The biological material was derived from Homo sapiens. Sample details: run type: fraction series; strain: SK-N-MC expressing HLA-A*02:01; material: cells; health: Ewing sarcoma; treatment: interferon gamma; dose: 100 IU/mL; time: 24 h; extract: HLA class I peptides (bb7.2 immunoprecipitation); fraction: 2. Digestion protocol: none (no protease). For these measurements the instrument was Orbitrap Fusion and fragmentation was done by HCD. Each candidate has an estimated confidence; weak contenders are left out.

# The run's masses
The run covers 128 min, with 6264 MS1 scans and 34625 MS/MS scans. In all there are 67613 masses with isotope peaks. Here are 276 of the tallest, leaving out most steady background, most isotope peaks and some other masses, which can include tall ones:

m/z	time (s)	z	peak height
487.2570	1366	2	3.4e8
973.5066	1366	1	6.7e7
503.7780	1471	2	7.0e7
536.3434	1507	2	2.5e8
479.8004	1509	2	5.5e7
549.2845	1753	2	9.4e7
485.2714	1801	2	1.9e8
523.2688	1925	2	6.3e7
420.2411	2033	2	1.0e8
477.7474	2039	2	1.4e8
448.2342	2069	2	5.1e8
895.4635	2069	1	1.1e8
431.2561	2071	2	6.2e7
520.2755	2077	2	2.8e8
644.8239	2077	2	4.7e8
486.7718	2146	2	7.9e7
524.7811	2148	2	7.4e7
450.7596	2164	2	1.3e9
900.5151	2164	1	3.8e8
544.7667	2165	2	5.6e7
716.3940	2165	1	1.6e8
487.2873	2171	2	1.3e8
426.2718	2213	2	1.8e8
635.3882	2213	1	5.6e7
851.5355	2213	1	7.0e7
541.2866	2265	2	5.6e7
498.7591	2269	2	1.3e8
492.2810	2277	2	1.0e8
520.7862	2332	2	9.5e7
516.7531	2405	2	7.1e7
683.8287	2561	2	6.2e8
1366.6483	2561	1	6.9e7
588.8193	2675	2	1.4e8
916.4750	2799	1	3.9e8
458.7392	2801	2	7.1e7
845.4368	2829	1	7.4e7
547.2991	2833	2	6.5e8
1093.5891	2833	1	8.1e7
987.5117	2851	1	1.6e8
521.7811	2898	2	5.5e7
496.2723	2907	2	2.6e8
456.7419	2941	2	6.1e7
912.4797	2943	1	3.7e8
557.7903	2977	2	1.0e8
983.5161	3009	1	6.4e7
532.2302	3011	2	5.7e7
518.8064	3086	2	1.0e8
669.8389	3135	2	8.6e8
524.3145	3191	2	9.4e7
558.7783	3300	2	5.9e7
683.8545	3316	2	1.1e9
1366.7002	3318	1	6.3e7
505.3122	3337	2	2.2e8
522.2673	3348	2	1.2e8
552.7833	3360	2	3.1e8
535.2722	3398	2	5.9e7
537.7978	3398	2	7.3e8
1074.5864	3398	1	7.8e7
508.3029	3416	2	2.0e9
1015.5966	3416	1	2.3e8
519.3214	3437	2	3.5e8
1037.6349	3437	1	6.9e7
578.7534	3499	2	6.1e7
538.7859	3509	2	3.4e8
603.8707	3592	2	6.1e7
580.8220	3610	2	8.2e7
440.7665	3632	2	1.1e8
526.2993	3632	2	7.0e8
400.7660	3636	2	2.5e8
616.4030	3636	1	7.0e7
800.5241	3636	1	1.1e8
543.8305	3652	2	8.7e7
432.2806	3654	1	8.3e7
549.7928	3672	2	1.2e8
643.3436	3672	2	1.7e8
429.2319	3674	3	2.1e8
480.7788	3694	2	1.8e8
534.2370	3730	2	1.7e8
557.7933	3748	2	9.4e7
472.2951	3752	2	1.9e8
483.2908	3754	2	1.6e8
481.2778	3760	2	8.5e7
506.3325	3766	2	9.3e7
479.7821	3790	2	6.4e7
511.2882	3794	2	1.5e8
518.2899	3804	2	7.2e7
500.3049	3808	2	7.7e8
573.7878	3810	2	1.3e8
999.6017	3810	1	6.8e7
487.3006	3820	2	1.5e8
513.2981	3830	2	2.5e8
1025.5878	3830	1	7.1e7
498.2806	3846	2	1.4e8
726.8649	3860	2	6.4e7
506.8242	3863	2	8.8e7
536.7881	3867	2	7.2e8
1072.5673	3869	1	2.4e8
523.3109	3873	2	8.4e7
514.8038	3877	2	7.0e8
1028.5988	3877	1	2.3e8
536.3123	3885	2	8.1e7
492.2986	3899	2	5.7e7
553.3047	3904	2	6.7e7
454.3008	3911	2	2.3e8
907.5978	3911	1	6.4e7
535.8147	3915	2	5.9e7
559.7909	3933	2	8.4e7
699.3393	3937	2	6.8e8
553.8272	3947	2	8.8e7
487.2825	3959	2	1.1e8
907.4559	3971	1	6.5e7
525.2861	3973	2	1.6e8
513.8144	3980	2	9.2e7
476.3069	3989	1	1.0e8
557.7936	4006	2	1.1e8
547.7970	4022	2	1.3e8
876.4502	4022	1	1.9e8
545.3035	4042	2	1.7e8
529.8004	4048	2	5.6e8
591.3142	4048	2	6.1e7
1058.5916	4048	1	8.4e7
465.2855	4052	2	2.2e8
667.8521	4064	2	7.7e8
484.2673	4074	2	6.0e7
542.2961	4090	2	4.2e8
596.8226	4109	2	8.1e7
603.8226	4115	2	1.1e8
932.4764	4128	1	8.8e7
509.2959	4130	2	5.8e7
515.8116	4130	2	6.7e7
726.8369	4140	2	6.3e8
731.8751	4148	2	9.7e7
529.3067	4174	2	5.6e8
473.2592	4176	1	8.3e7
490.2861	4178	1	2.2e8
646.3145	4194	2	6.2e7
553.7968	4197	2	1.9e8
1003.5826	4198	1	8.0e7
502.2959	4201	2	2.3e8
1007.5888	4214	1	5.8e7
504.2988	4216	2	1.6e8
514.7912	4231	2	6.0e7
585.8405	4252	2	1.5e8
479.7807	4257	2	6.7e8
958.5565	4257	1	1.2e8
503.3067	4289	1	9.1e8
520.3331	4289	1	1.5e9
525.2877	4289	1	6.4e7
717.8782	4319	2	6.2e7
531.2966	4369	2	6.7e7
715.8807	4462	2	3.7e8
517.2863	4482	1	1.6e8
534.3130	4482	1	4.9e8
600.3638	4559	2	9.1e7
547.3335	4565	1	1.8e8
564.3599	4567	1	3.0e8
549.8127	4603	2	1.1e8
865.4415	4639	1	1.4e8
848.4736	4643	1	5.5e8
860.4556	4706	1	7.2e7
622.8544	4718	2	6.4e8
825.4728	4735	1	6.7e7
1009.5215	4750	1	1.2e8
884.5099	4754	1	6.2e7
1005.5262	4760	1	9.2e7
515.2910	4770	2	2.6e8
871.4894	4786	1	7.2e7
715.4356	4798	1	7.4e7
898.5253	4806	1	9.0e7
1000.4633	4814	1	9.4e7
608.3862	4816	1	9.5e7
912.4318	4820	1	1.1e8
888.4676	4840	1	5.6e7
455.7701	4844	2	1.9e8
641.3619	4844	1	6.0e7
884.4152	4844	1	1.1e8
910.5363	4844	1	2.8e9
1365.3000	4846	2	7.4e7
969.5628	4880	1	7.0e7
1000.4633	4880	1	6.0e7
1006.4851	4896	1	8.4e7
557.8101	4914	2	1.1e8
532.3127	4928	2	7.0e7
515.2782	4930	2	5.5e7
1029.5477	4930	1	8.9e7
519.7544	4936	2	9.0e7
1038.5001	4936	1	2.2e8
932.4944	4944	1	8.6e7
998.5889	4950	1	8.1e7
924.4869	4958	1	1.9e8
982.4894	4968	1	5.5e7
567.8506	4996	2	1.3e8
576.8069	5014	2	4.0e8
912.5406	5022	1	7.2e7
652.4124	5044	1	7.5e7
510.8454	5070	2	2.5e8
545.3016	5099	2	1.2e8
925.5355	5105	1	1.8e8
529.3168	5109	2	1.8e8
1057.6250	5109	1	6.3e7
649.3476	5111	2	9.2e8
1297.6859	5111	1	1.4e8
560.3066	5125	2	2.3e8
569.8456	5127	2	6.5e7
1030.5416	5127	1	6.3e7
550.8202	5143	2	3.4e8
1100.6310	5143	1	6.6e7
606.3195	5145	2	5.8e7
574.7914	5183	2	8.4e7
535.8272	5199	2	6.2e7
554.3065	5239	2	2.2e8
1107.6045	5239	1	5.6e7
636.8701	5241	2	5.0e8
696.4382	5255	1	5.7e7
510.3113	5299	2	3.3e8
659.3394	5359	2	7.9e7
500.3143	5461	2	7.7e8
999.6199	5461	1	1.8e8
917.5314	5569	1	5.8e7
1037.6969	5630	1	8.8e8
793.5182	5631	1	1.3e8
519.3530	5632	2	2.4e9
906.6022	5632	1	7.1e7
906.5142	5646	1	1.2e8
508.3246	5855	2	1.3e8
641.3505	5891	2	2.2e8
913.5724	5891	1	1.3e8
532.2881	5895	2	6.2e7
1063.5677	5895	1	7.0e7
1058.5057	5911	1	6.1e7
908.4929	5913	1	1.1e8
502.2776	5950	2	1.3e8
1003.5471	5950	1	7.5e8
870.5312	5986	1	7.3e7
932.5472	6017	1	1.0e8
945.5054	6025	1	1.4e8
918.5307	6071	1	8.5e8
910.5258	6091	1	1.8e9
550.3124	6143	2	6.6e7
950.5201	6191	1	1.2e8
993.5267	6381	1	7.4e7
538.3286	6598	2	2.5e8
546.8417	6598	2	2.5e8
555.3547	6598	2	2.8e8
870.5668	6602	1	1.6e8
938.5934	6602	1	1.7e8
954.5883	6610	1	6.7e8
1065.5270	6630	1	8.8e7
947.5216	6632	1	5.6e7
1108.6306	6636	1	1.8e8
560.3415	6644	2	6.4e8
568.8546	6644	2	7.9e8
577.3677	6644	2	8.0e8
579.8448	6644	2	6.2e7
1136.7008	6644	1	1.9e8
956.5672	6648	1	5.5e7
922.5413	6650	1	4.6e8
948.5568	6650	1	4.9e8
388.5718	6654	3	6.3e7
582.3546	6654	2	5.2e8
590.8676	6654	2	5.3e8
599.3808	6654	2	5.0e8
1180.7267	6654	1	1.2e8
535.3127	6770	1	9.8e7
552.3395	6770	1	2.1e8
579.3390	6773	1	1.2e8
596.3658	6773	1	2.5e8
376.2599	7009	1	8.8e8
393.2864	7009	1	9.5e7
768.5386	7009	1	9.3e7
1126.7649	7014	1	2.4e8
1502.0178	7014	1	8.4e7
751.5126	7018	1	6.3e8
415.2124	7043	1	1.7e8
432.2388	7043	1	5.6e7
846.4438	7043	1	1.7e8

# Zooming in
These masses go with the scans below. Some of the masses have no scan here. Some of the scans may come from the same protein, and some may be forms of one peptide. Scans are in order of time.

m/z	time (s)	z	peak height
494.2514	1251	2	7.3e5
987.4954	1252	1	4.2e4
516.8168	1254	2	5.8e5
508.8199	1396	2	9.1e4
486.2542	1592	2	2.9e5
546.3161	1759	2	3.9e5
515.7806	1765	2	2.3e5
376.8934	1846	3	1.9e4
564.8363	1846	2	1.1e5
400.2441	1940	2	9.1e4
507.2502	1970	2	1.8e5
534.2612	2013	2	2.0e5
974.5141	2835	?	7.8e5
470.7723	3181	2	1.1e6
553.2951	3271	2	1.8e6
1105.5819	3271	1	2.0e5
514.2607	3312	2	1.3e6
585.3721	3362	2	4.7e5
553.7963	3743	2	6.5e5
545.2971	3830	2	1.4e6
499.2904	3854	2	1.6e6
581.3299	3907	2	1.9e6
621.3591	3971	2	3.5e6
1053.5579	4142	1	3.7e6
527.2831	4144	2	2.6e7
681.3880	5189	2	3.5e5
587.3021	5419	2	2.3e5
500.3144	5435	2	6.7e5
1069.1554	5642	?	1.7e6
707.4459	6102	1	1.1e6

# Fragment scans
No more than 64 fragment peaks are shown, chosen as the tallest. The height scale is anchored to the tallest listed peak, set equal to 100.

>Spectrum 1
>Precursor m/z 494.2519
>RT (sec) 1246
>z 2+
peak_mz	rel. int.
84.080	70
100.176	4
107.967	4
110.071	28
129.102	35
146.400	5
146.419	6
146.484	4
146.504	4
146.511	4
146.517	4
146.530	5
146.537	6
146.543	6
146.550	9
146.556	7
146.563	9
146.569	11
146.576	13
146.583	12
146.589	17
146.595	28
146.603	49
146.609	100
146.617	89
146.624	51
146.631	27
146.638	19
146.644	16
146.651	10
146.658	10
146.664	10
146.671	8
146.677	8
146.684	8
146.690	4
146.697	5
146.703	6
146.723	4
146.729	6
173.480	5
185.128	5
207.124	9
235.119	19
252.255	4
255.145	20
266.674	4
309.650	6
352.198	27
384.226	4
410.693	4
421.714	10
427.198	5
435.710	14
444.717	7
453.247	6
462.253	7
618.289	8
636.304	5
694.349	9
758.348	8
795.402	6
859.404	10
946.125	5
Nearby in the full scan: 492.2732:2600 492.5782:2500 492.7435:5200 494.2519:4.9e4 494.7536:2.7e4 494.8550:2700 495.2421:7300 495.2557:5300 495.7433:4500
Peak annotations: y2 at 255.145, y3 at 352.198, y4 at 453.247, y7 at 758.348, y8 at 859.404, b6 at 636.304, b8++ at 435.710, y7-CH4SO at 694.349, y8-CH4SO at 795.402, b4-CH4SO at 384.226, b6-H2O at 618.289, b6-H2O++ at 309.650, b8-NH3++ at 427.198, precursor-CH4SO++ at 462.253, Imm-K-NH3 at 84.080, Imm-H at 110.071
Putative peptide: KTAM(ox)STPHV
P(correct): 90%
Competing matches: nothing close

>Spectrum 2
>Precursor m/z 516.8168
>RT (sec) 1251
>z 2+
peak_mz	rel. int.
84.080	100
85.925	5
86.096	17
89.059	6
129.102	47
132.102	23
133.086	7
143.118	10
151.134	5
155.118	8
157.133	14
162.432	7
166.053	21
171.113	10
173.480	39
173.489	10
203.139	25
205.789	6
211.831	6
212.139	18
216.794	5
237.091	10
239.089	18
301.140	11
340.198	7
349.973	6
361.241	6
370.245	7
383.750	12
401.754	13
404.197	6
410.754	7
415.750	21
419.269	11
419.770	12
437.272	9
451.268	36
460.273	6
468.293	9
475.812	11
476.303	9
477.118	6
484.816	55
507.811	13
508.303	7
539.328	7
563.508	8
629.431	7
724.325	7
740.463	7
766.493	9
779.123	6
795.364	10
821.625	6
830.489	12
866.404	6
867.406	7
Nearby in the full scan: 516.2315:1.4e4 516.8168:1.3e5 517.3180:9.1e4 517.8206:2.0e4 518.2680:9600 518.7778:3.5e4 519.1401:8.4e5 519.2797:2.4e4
Peak annotations: y1 at 132.102, y2 at 203.139, y6 at 629.431, b3 at 404.197, b7 at 830.489, b7++ at 415.750, b8++ at 451.268, y7-NH3 at 740.463, b2-CH4SO at 212.139, b3-CH4SO at 340.198, b4-CH4SO at 468.293, b7-CH4SO at 766.493, precursor-CH4SO++ at 484.816, precursor-H2O++ at 507.811, precursor-NH3++ at 508.303, internal KAVA at 370.245, Imm-K-NH3 at 84.080, Imm-L/I at 86.096
Putative peptide: KM(ox)QKKAVAI
P(correct): 90%
Competing matches: nothing close

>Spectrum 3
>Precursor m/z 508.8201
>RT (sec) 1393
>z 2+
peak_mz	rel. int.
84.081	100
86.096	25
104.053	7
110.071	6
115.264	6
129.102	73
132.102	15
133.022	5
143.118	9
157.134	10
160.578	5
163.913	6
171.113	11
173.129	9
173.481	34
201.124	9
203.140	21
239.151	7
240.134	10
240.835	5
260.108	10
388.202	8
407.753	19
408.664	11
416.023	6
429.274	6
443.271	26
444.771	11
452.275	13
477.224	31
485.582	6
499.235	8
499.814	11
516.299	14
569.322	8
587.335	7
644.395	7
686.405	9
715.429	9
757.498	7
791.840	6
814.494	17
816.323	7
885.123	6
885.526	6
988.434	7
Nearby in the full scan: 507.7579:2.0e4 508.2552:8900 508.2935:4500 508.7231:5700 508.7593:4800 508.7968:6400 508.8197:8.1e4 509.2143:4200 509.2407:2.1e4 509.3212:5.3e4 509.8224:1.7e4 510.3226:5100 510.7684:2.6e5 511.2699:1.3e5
Relative to scan 2, the neutral mass is about 15.99 Da lighter. The peaks in common include scan 2's y1 and y2. Moved by the same mass, divided by the ion's charge: scan 2's b3 to 388.202, b7 to 814.494, b7++ to 407.753, b8++ to 443.271.
Peak annotations: y1 at 132.102, y2 at 203.140, y7 at 757.498, y8++ at 444.771, b3 at 388.202, b4 at 516.299, b5 at 644.395, b6 at 715.429, b7 at 814.494, b7++ at 407.753, b8++ at 443.271, precursor-H2O++ at 499.814, Imm-K-NH3 at 84.081, Imm-L/I at 86.096, Imm-M at 104.053
Putative peptide: KMQKKAVAI
P(correct): 99%
Competing matches: nothing close

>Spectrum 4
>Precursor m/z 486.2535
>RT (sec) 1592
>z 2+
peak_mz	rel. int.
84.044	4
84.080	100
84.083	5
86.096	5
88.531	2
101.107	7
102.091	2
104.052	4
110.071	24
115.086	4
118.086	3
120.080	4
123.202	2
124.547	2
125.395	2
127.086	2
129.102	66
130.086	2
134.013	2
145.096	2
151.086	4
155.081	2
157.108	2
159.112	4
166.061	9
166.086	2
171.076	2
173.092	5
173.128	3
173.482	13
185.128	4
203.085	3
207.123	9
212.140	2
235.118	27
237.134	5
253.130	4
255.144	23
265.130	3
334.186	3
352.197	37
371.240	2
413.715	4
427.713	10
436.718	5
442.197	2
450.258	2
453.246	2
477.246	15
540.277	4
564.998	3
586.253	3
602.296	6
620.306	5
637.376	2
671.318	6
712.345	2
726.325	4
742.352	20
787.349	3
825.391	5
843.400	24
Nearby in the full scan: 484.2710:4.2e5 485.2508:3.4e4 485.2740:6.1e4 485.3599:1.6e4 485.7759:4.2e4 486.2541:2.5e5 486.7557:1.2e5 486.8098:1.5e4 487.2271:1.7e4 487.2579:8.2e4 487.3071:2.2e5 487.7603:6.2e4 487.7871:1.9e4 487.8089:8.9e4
Compared with scan 1, the neutral mass is about 16.00 Da lighter. Recurring here: that scan's y2, y3 and y4. Shifted by that mass, divided by the ion's charge: scan 1's b6 to 620.306, b8++ to 427.713, y7 to 742.352, y8 to 843.400.
Peak annotations: y1 at 118.086, y2 at 255.144, y3 at 352.197, y4 at 453.246, y5 at 540.277, y6 at 671.318, y7 at 742.352, y8 at 843.400, b6 at 620.306, b8++ at 427.713, y2-H2O at 237.134, y3-H2O at 334.186, y8-H2O at 825.391, b2-H2O at 212.140, b6-H2O at 602.296, a1 at 101.107, precursor-H2O++ at 477.246, Imm-K-NH3 at 84.080, Imm-M at 104.052, Imm-H at 110.071
Putative peptide: KTAMSTPHV
P(correct): 99%
Competing matches: nothing close

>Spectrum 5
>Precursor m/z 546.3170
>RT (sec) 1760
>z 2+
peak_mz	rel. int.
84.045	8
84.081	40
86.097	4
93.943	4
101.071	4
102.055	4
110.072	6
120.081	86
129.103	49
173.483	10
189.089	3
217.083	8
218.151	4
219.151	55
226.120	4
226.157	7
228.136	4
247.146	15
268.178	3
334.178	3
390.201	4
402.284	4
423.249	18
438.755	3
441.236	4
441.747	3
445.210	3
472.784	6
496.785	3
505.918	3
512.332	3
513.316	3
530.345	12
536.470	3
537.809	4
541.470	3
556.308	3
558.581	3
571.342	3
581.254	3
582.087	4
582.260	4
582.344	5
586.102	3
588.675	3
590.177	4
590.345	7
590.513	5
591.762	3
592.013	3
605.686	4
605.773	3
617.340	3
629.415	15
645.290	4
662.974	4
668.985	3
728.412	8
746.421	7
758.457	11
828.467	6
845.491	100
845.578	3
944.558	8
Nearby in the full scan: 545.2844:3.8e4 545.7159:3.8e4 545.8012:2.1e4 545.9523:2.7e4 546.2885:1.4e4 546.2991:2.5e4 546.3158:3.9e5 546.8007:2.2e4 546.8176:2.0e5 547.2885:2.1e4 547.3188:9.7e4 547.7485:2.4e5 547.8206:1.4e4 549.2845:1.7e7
Peak annotations: y3 at 402.284, y4 at 530.345, y5 at 629.415, y6 at 758.457, y7 at 845.491, y7++ at 423.249, y8 at 944.558, y8++ at 472.784, b2 at 247.146, b3 at 334.178, y4-H2O at 512.332, y4-NH3 at 513.316, y7-NH3 at 828.467, b4-H2O at 445.210, a2 at 219.151, precursor-NH3++ at 537.809, internal SE-CO at 189.089, internal SE at 217.083, internal VQ at 228.136, Imm-E-H2O at 84.045, Imm-K-NH3 at 84.081, Imm-Q at 101.071, Imm-E at 102.055, Imm-F at 120.081
Putative peptide: FVSEVQRKV
P(correct): 99%
Competing matches: nothing close

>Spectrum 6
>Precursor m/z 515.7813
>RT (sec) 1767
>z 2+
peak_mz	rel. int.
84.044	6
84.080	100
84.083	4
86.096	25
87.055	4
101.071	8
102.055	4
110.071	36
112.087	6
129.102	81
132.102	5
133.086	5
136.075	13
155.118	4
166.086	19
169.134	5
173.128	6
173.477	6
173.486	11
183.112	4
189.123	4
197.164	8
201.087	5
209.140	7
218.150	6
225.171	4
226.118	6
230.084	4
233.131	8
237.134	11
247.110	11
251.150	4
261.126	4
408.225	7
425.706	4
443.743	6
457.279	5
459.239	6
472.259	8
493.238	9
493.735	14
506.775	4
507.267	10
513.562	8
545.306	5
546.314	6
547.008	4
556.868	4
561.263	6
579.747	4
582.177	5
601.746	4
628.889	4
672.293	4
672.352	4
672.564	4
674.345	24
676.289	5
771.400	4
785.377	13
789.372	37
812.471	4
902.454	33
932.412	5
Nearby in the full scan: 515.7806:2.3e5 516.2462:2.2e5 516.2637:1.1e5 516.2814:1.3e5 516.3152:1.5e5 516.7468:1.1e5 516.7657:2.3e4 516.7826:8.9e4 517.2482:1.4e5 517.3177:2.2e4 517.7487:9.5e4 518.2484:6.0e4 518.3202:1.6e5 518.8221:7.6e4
Peak annotations: y1 at 132.102, y2 at 189.123, y5 at 545.306, y6 at 674.345, y7 at 789.372, y8 at 902.454, b6 at 771.400, precursor-H2O++ at 506.775, precursor-NH3++ at 507.267, Imm-E-H2O at 84.044, Imm-K-NH3 at 84.080, Imm-L/I at 86.096, Imm-E at 102.055, Imm-R-NH3 at 112.087
Putative peptide: KLDEREAGI
P(correct): 99%
Competing matches: nothing close

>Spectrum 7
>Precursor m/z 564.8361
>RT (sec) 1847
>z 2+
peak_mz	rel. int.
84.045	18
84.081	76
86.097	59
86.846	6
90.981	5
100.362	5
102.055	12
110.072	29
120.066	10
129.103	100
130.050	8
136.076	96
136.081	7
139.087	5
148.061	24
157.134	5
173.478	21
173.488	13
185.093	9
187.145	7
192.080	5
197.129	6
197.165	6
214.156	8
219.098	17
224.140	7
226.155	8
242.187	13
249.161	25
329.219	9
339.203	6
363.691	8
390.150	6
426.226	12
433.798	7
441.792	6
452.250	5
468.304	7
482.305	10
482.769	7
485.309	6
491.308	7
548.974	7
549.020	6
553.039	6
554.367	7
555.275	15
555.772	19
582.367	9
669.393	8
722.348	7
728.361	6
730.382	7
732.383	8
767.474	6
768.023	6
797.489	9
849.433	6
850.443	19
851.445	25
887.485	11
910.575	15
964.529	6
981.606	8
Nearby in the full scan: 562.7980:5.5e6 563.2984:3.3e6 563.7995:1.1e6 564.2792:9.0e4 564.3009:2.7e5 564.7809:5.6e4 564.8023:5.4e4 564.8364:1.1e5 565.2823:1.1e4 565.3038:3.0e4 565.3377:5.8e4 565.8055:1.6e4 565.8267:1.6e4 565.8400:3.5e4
Peak annotations: y1 at 148.061, y2 at 219.098, y9 at 887.485, b2 at 242.187, b3 at 329.219, b5 at 554.367, b8 at 797.489, b9 at 910.575, b10 at 981.606, b10++ at 491.308, y1-H2O at 130.050, b10-H2O++ at 482.305, Imm-E-H2O at 84.045, Imm-K-NH3 at 84.081, Imm-L/I at 86.097, Imm-E at 102.055
Putative peptide: KLSPKAATLAE
P(correct): 99%
Competing matches: nothing close

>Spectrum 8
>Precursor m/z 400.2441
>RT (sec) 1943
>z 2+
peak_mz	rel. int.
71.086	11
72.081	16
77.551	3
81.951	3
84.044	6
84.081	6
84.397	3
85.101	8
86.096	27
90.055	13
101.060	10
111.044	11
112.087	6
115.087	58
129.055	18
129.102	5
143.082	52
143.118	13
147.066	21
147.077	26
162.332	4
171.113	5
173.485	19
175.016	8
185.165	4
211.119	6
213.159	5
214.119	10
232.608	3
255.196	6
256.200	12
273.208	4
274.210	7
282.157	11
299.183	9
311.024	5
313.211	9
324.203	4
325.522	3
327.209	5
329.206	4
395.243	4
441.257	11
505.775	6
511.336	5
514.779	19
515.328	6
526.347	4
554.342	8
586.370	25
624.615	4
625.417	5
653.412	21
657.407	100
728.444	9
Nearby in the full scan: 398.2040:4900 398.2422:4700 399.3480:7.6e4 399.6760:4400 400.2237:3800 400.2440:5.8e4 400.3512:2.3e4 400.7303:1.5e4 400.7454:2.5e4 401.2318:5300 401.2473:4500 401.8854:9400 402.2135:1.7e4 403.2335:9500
Peak annotations: y1 at 90.055, y2 at 147.077, y5 at 515.328, y6 at 586.370, y7 at 657.407, y7++ at 329.206, y8 at 728.444, b2 at 143.082, b3 at 214.119, b5 at 441.257, b6 at 554.342, b7 at 653.412, b7++ at 327.209, a2 at 115.087, a6 at 526.347, a7 at 625.417, internal LV-CO at 185.165, internal LV at 213.159, internal AAR at 299.183, Imm-V at 72.081, Imm-L/I at 86.096, Imm-R-NH3 at 112.087
Putative peptide: AAAARLVGA
P(correct): 99%
Competing matches: nothing close

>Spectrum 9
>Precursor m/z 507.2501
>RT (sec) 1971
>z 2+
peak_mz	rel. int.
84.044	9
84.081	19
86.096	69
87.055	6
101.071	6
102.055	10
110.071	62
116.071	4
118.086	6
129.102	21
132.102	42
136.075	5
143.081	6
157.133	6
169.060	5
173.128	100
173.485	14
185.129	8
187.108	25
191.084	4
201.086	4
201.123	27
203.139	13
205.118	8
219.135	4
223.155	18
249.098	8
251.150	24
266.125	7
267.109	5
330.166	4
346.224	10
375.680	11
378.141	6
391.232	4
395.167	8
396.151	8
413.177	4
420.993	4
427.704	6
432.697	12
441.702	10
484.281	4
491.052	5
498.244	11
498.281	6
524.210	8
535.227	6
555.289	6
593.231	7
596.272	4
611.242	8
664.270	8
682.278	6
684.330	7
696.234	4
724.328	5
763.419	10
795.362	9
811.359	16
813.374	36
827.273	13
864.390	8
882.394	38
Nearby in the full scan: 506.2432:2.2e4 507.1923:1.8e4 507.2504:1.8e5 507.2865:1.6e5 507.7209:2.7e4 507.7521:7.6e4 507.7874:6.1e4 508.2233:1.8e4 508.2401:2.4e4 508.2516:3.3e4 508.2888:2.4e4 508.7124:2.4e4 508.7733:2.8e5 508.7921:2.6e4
Peak annotations: y1 at 132.102, y2 at 203.139, y5 at 555.289, y6 at 684.330, y7 at 813.374, b2 at 201.123, b3 at 330.166, b5 at 596.272, b6 at 724.328, b7 at 811.359, b8 at 882.394, b8++ at 441.702, y2-H2O at 185.129, y7-H2O at 795.362, b8-H2O at 864.390, b8-H2O++ at 432.697, a2 at 173.128, precursor-H2O++ at 498.244, internal EH-H2O at 249.098, internal HQ at 266.125, internal EH at 267.109, internal EEH-H2O at 378.141, internal EHQ at 395.167, internal EEH at 396.151, internal EEHQ at 524.210, Imm-E-H2O at 84.044, Imm-L/I at 86.096, Imm-Q at 101.071, Imm-E at 102.055, Imm-H at 110.071
Putative peptide: SLEEHQSAL
P(correct): 99%
Competing matches: nothing close

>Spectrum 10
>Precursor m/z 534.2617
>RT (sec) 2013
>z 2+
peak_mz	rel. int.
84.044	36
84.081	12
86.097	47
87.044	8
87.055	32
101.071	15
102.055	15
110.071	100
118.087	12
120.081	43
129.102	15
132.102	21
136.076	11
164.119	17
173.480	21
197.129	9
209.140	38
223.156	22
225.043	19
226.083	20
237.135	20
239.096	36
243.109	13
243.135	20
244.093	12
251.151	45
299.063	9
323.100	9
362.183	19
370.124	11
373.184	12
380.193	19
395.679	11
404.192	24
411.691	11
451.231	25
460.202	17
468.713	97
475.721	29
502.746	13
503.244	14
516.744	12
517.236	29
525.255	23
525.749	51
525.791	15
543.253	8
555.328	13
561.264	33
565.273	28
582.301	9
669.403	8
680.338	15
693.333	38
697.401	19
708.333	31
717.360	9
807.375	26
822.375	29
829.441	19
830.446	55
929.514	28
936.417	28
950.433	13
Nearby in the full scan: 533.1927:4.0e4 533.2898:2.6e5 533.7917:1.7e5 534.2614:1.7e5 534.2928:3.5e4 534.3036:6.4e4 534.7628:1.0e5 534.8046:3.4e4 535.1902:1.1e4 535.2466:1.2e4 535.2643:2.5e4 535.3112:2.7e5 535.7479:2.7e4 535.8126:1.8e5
Peak annotations: y1 at 132.102, y4 at 503.244, b2 at 251.151, b3 at 380.193, b4 at 451.231, b5 at 565.273, b6 at 693.333, b7 at 807.375, b7++ at 404.192, b8 at 936.417, b8++ at 468.713, y2-H2O at 243.135, b3-H2O at 362.183, b7-NH3++ at 395.679, b8-NH3++ at 460.202, a2 at 223.156, precursor-H2O++ at 525.255, precursor-NH3++ at 525.749, internal NE-H2O at 226.083, internal NQ at 243.109, internal NE at 244.093, Imm-E-H2O at 84.044, Imm-L/I at 86.097, Imm-N at 87.055, Imm-Q at 101.071, Imm-E at 102.055, Imm-H at 110.071
Putative peptide: HLEANQNEL
P(correct): 99%
Competing matches: nothing close

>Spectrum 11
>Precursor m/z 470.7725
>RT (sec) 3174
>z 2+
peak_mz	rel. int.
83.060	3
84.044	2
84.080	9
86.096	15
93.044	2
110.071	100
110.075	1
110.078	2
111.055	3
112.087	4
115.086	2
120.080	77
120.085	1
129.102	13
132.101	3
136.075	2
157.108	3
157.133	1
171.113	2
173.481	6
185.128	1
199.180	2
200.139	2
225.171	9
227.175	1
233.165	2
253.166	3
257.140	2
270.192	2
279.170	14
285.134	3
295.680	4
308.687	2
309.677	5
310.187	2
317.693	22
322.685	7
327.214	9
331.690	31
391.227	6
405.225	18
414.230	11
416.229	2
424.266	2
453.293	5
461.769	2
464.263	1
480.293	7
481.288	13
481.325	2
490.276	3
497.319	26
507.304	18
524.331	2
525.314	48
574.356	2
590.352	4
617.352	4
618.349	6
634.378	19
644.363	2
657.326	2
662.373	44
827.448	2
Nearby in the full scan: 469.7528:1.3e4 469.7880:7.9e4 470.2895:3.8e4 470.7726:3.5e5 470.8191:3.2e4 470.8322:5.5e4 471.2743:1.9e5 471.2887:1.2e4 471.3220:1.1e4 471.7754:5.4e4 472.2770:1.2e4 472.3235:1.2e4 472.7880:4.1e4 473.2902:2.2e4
Peak annotations: y1 at 132.101, y2 at 279.170, y3 at 416.229, b2 at 270.192, b3 at 327.214, b4 at 424.266, b5 at 525.314, b6 at 662.373, b6++ at 331.690, b7++ at 405.225, b2-NH3 at 253.166, b3-NH3 at 310.187, b5-H2O at 507.304, b6-H2O at 644.363, b6-H2O++ at 322.685, a5 at 497.319, a6 at 634.378, precursor-H2O++ at 461.769, internal LG at 171.113, internal HF-CO at 257.140, internal HF at 285.134, Imm-L/I at 86.096, Imm-H at 110.071, Imm-R-NH3 at 112.087, Imm-F at 120.080
Putative peptide: RLGPTHFL
P(correct): 99%
Competing matches: nothing close

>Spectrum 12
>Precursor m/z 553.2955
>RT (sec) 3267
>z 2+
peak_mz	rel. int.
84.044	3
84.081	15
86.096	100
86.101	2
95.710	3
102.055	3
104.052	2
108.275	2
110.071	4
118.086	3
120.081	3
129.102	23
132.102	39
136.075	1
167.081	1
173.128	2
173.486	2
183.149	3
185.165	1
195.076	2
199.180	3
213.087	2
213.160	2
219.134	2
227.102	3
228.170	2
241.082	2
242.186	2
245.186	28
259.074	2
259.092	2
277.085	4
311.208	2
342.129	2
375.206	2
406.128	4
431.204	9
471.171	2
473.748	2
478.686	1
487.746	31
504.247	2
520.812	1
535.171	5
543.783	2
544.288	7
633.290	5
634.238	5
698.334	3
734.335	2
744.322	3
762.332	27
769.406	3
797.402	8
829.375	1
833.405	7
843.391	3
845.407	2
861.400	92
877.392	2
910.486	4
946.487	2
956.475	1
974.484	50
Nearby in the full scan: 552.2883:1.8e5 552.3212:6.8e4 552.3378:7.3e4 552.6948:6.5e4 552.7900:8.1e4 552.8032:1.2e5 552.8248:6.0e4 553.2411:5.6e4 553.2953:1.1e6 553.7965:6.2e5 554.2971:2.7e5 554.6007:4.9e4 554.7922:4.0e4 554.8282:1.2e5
Peak annotations: y1 at 132.102, y2 at 245.186, b2 at 228.170, b3 at 375.206, b4 at 504.247, b5 at 633.290, b6 at 762.332, b7 at 861.400, b7++ at 431.204, b8 at 974.484, b8++ at 487.746, b3-CH4SO at 311.208, b6-CH4SO at 698.334, b6-H2O at 744.322, b7-CH4SO at 797.402, b7-H2O at 843.391, b8-CH4SO at 910.486, b8-H2O at 956.475, a6 at 734.335, a7 at 833.405, a8 at 946.487, precursor-H2O++ at 544.288, internal VL-CO at 185.165, internal VL at 213.160, internal EE-H2O at 241.082, internal M(ox)E-H2O at 259.074, internal EE at 259.092, internal M(ox)E at 277.085, internal M(ox)EE at 406.128, internal M(ox)EEE at 535.171, Imm-E-H2O at 84.044, Imm-K-NH3 at 84.081, Imm-L/I at 86.096, Imm-E at 102.055, Imm-M at 104.052
Putative peptide: KVM(ox)EEEVLI
P(correct): 99%
Competing matches: nothing close

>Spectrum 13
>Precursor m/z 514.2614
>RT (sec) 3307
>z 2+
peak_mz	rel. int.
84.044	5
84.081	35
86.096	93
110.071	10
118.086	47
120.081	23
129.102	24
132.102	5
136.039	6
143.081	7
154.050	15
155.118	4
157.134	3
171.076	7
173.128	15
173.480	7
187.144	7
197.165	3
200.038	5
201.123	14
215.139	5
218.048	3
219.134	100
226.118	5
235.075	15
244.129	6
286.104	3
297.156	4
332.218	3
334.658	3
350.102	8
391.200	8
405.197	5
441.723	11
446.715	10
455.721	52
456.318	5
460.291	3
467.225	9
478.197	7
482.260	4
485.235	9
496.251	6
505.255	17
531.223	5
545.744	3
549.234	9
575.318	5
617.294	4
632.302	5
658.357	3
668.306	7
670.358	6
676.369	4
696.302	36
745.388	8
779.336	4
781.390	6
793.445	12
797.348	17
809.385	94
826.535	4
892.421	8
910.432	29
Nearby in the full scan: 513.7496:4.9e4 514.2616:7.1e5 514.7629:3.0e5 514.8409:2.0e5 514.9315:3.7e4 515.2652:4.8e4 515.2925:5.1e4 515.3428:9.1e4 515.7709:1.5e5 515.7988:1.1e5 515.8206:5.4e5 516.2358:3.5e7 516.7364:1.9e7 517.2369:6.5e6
Peak annotations: y1 at 118.086, y2 at 219.134, y3 at 332.218, y7 at 793.445, b2 at 235.075, b3 at 350.102, b4 at 478.197, b5 at 549.234, b6 at 696.302, b7 at 809.385, b7++ at 405.197, b8 at 910.432, b8++ at 455.721, y2-H2O at 201.123, b2-CH4SO at 171.076, b3-CH4SO at 286.104, b5-CH4SO at 485.235, b5-H2O at 531.223, b6-CH4SO at 632.302, b7-CH4SO at 745.388, b8-H2O at 892.421, b8-H2O++ at 446.715, a6 at 668.306, a7 at 781.390, precursor-CH4SO++ at 482.260, precursor-H2O++ at 505.255, internal IT-CO at 187.144, internal IT at 215.139, internal DK at 244.129, internal KAFI at 460.291, Imm-K-NH3 at 84.081, Imm-L/I at 86.096, Imm-F at 120.081
Putative peptide: SM(ox)DKAFITV
P(correct): 99%
Competing matches: nothing close

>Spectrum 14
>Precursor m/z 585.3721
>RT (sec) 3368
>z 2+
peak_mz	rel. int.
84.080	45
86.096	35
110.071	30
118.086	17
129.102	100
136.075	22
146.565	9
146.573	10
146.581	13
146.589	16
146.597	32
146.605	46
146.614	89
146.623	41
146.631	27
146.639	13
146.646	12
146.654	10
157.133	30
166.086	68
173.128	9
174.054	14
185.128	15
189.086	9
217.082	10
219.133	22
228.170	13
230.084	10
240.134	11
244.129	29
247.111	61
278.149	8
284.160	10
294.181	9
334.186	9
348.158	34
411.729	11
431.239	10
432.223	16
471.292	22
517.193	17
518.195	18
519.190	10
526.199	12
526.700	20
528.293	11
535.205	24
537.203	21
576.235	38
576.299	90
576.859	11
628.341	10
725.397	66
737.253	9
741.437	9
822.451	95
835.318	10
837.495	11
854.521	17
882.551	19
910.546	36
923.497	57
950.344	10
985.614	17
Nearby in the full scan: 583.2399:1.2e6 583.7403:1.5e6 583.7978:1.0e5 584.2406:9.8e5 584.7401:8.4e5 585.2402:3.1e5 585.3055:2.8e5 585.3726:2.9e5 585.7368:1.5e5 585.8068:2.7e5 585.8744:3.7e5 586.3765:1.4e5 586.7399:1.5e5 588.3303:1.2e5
Peak annotations: -
Putative peptide: no confident match

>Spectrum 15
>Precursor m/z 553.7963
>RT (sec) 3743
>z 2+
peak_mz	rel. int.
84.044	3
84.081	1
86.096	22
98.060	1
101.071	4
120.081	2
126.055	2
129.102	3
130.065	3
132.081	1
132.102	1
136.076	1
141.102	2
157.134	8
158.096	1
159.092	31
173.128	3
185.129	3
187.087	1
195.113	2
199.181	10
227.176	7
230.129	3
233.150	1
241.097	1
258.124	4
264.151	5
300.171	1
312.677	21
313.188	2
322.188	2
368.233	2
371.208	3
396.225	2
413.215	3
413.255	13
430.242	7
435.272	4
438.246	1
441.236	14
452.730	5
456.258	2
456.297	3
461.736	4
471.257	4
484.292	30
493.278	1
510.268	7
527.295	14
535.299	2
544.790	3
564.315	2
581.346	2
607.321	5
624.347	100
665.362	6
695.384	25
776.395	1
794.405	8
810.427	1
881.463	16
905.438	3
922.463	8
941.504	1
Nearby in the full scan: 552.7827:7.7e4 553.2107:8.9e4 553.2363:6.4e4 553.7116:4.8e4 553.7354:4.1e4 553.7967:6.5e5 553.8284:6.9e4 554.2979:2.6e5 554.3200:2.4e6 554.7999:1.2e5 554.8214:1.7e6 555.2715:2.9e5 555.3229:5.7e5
Peak annotations: y2 at 322.188, y3 at 435.272, y4 at 564.315, y5 at 665.362, y6 at 794.405, y7 at 922.463, y7++ at 461.736, b2 at 185.129, b3 at 313.188, b8 at 941.504, b8++ at 471.257, y6-H2O at 776.395, y7-NH3 at 905.438, y7-H2O++ at 452.730, a2 at 157.134, precursor-H2O++ at 544.790, Imm-E-H2O at 84.044, Imm-L/I at 86.096, Imm-Q at 101.071, Imm-F at 120.081
Putative peptide: ALQETELRF
P(correct): 99%
Competing matches: nothing close
Probable second peptide in the scan: LLWAPPPSRA (2+, m/z 554.32): b2 at 227.176, b3 at 413.255, y4 at 430.242, b4 at 484.292, y5 at 527.295, b5 at 581.346, y6 at 624.347, y7 at 695.384, y8 at 881.463

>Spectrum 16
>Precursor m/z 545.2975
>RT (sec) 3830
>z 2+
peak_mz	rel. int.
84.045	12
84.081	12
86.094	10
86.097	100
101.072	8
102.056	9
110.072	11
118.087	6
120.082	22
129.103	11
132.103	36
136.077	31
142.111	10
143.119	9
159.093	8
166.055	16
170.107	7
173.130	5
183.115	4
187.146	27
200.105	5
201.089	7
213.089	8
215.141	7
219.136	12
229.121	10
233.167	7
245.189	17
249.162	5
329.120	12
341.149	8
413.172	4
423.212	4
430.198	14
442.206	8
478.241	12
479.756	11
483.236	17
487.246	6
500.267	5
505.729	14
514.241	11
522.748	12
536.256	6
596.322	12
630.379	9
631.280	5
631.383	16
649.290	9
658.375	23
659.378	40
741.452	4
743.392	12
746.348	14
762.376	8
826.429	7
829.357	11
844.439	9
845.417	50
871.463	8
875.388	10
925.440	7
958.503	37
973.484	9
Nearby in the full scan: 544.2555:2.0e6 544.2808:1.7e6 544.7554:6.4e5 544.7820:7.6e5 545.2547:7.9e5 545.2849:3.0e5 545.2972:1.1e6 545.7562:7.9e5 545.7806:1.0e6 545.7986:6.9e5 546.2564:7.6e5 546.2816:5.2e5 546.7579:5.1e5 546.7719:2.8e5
Against scan 12, this peptide measures about 16.00 Da lighter. Recurring here: that scan's y1 and y2. Moved by the same mass, divided by the ion's charge: that scan's b6 to 746.348, b7 to 845.417, b7++ to 423.212, b8 to 958.503, b8++ to 479.756.
Peak annotations: y1 at 132.103, y2 at 245.189, b6 at 746.348, b7 at 845.417, b7++ at 423.212, b8 at 958.503, b8++ at 479.756, Imm-E-H2O at 84.045, Imm-K-NH3 at 84.081, Imm-L/I at 86.097, Imm-E at 102.056
Putative peptide: KVMEEEVLI
P(correct): 85%
Competing matches: nothing close

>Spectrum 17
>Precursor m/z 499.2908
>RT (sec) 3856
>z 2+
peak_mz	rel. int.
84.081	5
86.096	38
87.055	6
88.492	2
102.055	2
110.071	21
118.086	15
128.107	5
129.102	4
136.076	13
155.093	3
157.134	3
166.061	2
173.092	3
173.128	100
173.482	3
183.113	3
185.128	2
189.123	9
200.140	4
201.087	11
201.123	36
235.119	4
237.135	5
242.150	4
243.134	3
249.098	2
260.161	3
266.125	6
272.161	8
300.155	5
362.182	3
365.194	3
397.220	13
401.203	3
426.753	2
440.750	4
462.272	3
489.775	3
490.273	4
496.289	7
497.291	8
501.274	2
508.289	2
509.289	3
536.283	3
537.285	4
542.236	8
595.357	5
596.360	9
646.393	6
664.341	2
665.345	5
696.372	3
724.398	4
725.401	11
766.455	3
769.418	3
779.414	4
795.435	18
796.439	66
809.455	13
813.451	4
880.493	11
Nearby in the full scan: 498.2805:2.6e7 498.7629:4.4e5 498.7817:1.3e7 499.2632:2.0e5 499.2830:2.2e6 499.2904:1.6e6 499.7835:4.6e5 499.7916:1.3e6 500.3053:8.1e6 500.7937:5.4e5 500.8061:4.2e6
Peak annotations: y1 at 118.086, y2 at 189.123, y7 at 813.451, b2 at 185.128, b6 at 646.393, b7 at 809.455, b8 at 880.493, b8++ at 440.750, a2 at 157.134, internal LKGY at 462.272, Imm-K-NH3 at 84.081, Imm-L/I at 86.096, Imm-Y at 136.076
Putative peptide: ALKGYLYAV
P(correct): 95%
Competing matches: nothing close
Probable second peptide in the scan: SIAEVVHQL (2+, m/z 498.28): b2 at 201.123, y2 at 260.161, b3 at 272.161, y3 at 397.220, b4 at 401.203, y4 at 496.289, y5 at 595.357, y6 at 724.398, y7 at 795.435

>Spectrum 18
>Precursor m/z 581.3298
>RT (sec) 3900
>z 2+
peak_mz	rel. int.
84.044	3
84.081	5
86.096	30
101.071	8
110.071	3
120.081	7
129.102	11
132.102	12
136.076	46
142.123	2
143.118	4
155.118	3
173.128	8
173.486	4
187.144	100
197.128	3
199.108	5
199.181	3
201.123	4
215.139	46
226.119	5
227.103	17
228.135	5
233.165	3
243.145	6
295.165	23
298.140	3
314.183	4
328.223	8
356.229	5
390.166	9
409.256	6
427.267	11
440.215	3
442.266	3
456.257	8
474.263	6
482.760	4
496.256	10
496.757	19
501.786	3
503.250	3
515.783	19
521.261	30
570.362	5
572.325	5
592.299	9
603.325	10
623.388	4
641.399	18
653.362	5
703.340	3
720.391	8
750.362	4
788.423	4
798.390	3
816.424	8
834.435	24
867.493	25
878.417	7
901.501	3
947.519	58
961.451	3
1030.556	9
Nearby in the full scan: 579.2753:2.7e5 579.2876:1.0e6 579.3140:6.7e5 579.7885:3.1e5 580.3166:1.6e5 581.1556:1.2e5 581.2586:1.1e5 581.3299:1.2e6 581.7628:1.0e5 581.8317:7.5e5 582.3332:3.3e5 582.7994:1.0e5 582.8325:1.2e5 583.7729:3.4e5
Peak annotations: y1 at 132.102, y2 at 295.165, y4 at 521.261, y5 at 592.299, y6 at 720.391, y7 at 834.435, y8 at 947.519, y8++ at 474.263, b2 at 215.139, b3 at 328.223, b4 at 442.266, b5 at 570.362, b6 at 641.399, b8 at 867.493, b9 at 1030.556, b9++ at 515.783, y4-H2O at 503.250, y7-H2O at 816.424, b2-H2O at 197.128, b6-H2O at 623.388, a2 at 187.144, precursor-H2O++ at 572.325, internal PE-CO at 199.108, internal PE at 227.103, internal LN at 228.135, internal NK at 243.145, internal APE at 298.140, internal NKA at 314.183, internal LNK at 356.229, internal PEY at 390.166, internal LNKA at 427.267, Imm-E-H2O at 84.044, Imm-K-NH3 at 84.081, Imm-L/I at 86.096, Imm-Y at 136.076
Putative peptide: TLLNKAPEYL
P(correct): 99%
Competing matches: nothing close

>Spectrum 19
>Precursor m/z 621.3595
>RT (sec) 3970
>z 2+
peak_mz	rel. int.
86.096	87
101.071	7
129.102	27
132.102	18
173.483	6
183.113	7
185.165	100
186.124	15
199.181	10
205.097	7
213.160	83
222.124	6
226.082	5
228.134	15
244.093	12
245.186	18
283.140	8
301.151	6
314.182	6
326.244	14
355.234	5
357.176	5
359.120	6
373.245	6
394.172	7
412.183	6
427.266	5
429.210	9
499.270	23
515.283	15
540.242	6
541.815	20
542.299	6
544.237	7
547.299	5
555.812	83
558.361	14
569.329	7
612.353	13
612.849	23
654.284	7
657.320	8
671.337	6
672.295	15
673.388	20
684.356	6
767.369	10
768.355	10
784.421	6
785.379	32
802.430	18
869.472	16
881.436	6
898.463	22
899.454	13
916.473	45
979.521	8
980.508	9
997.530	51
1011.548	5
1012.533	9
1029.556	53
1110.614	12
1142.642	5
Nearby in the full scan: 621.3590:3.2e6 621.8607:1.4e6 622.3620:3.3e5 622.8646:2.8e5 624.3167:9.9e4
Peak annotations: y1 at 132.102, y2 at 245.186, y3 at 373.245, y5 at 558.361, y6 at 673.388, y7 at 802.430, y8 at 916.473, y9 at 1029.556, y9++ at 515.283, y10 at 1142.642, b2 at 213.160, b3 at 326.244, b5 at 569.329, b6 at 684.356, b8 at 869.472, b9 at 997.530, b9++ at 499.270, b10 at 1110.614, b10++ at 555.812, y3-H2O at 355.234, y7-H2O at 784.421, y8-H2O at 898.463, y8-NH3 at 899.454, y9-H2O at 1011.548, y9-NH3 at 1012.533, b9-H2O at 979.521, b9-NH3 at 980.508, b10-NH3++ at 547.299, a2 at 185.165, precursor-H2O++ at 612.353, precursor-NH3++ at 612.849, internal GK at 186.124, internal NE-H2O at 226.082, internal LN at 228.134, internal NE at 244.093, internal DGK at 301.151, internal GKQ at 314.182, internal LNE at 357.176, internal NED at 359.120, internal GKQL at 427.266, internal DGKQ at 429.210, Imm-L/I at 86.096, Imm-Q at 101.071
Putative peptide: VLLNEDGKQLL
P(correct): 99%
Competing matches: nothing close

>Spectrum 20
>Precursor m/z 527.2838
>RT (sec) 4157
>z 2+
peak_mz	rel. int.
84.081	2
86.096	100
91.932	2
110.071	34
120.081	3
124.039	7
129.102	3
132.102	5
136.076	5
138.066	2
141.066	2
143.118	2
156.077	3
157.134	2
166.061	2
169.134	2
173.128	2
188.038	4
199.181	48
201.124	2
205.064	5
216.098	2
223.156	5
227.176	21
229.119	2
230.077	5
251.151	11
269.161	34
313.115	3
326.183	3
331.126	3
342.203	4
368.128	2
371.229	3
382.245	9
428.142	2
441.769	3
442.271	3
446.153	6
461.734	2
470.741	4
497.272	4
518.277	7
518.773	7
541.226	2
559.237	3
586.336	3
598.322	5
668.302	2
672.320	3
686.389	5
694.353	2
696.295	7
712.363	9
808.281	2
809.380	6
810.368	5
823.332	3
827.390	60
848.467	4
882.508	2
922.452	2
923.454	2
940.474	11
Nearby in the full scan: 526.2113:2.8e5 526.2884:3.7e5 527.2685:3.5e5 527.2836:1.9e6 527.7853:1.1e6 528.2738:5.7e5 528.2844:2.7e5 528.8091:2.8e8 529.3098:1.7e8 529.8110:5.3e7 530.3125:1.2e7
Peak annotations: y1 at 132.102, y2 at 269.161, y3 at 382.245, y4 at 497.272, y5 at 598.322, y6 at 712.363, y7 at 827.390, y8 at 940.474, y8++ at 470.741, b2 at 227.176, b3 at 342.203, b6 at 672.320, b8++ at 461.734, y2-H2O at 251.151, y6-H2O at 694.353, y7-H2O at 809.380, y7-NH3 at 810.368, y8-NH3 at 923.454, a2 at 199.181, precursor-H2O++ at 518.277, precursor-NH3++ at 518.773, internal LD-CO at 201.124, internal NT at 216.098, internal LD at 229.119, internal DN at 230.077, internal DNT-H2O at 313.115, internal DNT at 331.126, internal DNTD at 446.153, Imm-L/I at 86.096, Imm-H at 110.071
Putative peptide: LLDNTDIHL
P(correct): 99%
Competing matches: nothing close
Probable second peptide in the scan: GM(ox)YVFLHAV (2+, m/z 526.77): b2 at 205.064, y3 at 326.183, b3 at 368.128, y5 at 586.336, y7 at 848.467

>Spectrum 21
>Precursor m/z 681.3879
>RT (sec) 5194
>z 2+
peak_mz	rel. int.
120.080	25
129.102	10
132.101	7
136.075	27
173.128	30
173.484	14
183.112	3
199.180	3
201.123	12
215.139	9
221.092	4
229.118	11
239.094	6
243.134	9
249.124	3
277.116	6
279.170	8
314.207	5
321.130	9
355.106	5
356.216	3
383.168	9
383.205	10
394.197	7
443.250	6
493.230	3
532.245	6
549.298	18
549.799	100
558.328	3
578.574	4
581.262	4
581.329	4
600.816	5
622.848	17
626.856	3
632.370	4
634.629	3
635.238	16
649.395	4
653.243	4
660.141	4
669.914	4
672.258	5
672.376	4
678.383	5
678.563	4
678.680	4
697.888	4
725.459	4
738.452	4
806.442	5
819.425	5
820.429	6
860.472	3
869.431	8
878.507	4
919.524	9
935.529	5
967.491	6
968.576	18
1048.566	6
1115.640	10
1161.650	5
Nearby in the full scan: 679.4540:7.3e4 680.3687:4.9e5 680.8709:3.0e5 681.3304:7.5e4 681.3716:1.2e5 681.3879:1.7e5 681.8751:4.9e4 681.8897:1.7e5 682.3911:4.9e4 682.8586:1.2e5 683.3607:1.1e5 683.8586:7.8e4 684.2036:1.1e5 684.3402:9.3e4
Peak annotations: y3 at 394.197, y6 at 678.383, y7 at 806.442, y8 at 919.524, y9 at 1048.566, y10 at 1161.650, y10++ at 581.329, b2 at 201.123, b3 at 314.207, b4 at 443.250, b9 at 968.576, b10 at 1115.640, b10++ at 558.328, b11++ at 622.848, y2-H2O at 229.118, b2-H2O at 183.112, a2 at 173.128, precursor-H2O++ at 672.376, internal ILE at 356.216, Imm-F at 120.080
Putative peptide: SILEIQKGVFEV
P(correct): 99%
Competing matches: nothing close

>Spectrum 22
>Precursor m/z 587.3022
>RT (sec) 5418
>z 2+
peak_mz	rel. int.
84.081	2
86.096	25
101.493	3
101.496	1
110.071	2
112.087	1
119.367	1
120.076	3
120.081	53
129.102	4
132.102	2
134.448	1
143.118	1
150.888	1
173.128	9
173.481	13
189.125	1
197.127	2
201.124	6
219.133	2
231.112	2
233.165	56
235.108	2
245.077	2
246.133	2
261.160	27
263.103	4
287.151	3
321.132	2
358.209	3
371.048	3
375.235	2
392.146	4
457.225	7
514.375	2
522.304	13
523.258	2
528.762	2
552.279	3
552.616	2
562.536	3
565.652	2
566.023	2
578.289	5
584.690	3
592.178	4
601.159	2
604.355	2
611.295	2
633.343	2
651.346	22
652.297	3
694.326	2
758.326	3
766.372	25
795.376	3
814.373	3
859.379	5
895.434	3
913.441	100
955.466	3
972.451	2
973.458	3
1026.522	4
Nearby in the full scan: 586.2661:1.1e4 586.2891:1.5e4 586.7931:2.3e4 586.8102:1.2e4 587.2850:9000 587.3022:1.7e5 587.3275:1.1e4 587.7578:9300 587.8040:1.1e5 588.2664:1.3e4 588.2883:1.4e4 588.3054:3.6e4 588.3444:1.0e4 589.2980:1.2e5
Peak annotations: y2 at 219.133, y3 at 375.235, y4 at 522.304, y5 at 651.346, y6 at 766.372, y7 at 913.441, y7++ at 457.225, y8 at 1026.522, b2 at 261.160, b4 at 523.258, b5 at 652.297, b7 at 955.466, b8++ at 528.762, y2-H2O at 201.124, y3-NH3 at 358.209, y7-H2O at 895.434, a2 at 233.165, precursor-H2O++ at 578.289, internal FD-CO at 235.108, internal DE at 245.077, internal FD at 263.103, internal FDE at 392.146, Imm-L/I at 86.096, Imm-R-NH3 at 112.087, Imm-F at 120.081
Putative peptide: FIFDEFRTV
P(correct): 99%
Competing matches: nothing close

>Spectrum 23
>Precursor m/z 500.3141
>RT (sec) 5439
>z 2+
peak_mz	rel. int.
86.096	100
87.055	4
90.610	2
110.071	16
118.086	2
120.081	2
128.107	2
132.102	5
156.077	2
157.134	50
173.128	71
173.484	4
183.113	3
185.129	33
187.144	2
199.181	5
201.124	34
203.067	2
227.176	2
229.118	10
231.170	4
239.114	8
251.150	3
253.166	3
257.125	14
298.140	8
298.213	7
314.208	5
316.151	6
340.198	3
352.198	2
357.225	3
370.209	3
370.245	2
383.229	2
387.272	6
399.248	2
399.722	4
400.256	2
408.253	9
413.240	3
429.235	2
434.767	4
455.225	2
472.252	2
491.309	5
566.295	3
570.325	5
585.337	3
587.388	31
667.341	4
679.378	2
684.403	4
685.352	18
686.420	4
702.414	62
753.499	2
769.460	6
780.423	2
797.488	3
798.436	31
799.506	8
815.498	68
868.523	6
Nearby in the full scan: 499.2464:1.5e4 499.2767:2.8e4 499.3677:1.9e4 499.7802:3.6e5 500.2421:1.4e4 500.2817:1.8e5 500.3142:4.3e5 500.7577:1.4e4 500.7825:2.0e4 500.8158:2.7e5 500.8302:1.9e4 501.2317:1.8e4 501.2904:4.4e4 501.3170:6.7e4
Peak annotations: y1 at 132.102, y2 at 231.170, y3 at 387.272, y5 at 587.388, y6 at 702.414, y7 at 815.498, y7++ at 408.253, b2 at 185.129, b3 at 298.213, b4 at 413.240, b7 at 769.460, b8 at 868.523, b8++ at 434.767, y3-NH3 at 370.245, y6-H2O at 684.403, y7-H2O at 797.488, y7-H2O++ at 399.248, a2 at 157.134, precursor-H2O++ at 491.309, internal LL-CO at 199.181, internal DS at 203.067, internal LL at 227.176, internal LD at 229.118, internal LDS-H2O at 298.140, internal LDS at 316.151, internal SLR at 357.225, internal LLDS at 429.235, internal DSLR at 472.252, Imm-L/I at 86.096
Putative peptide: ALLDSLRVL
P(correct): 99%
Competing matches: nothing close
Probable second peptide in the scan: SIIGRLLEV (2+, m/z 500.31): y1 at 118.086, b2 at 201.124, b3 at 314.208, y6 at 686.420, b7 at 753.499, y7 at 799.506

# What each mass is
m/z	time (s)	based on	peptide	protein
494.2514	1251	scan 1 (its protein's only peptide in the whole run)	KTAM(ox)STPHV	MSN (rests on one peptide)
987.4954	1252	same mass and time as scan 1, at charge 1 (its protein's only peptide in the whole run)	KTAM(ox)STPHV	MSN (rests on one peptide)
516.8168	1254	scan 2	KM(ox)QKKAVAI	SERPINH1
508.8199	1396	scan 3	KMQKKAVAI	SERPINH1
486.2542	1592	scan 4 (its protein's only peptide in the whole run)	KTAMSTPHV	MSN (rests on one peptide)
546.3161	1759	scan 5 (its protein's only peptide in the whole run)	FVSEVQRKV	MRPS26 (rests on one peptide)
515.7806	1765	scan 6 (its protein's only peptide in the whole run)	KLDEREAGI	TPI1 (rests on one peptide)
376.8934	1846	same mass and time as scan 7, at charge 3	KLSPKAATLAE	SERPINH1
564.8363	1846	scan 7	KLSPKAATLAE	SERPINH1
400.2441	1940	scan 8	AAAARLVGA	HSPA9
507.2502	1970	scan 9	SLEEHQSAL	FGFR1OP2
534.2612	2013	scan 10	HLEANQNEL	FGFR1OP2
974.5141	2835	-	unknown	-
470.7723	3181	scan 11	RLGPTHFL	WDFY3
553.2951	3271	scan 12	KVM(ox)EEEVLI	ATRIP
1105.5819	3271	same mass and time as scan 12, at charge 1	KVM(ox)EEEVLI	ATRIP
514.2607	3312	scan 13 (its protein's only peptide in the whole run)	SM(ox)DKAFITV	GPHN (rests on one peptide)
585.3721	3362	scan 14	unknown	-
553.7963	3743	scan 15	ALQETELRF	ARHGEF40
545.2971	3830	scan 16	KVMEEEVLI	ATRIP
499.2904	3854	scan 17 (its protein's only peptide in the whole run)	ALKGYLYAV	KLHL13 (rests on one peptide)
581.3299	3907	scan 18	TLLNKAPEYL	G3BP2
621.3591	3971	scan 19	VLLNEDGKQLL	WASHC5
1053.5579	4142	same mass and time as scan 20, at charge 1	LLDNTDIHL	LONP2
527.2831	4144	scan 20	LLDNTDIHL	LONP2
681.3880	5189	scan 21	SILEIQKGVFEV	HSPA9
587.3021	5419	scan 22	FIFDEFRTV	WASHC5
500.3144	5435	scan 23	ALLDSLRVL	WDFY3
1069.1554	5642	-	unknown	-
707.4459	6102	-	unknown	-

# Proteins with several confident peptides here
- Scans 2, 3 and 7: 2 peptides of Serpin H1 (SERPINH1, P50454). These scans cover residues 35-45 and 296-304 of its 418 residues.
- Scans 8 and 21: 2 peptides of Stress-70 protein, mitochondrial (HSPA9, P38646). These scans cover residues 7-15 and 253-264 of its 679 residues.
- Scans 9 and 10: 2 peptides of FGFR1 oncogene partner 2 (FGFR1OP2, Q9NVK5). These scans cover residues 89-97 and 164-172 of its 253 residues.
- Scans 11 and 23: 2 peptides of WD repeat and FYVE domain-containing protein 3 (WDFY3, Q8IZQ1). These scans cover residues 1264-1271 and 2115-2123 of its 3526 residues.
- Scans 19 and 22: 2 peptides of WASH complex subunit 5 (WASHC5, Q12768). These scans cover residues 129-139 and 1150-1158 of its 1159 residues.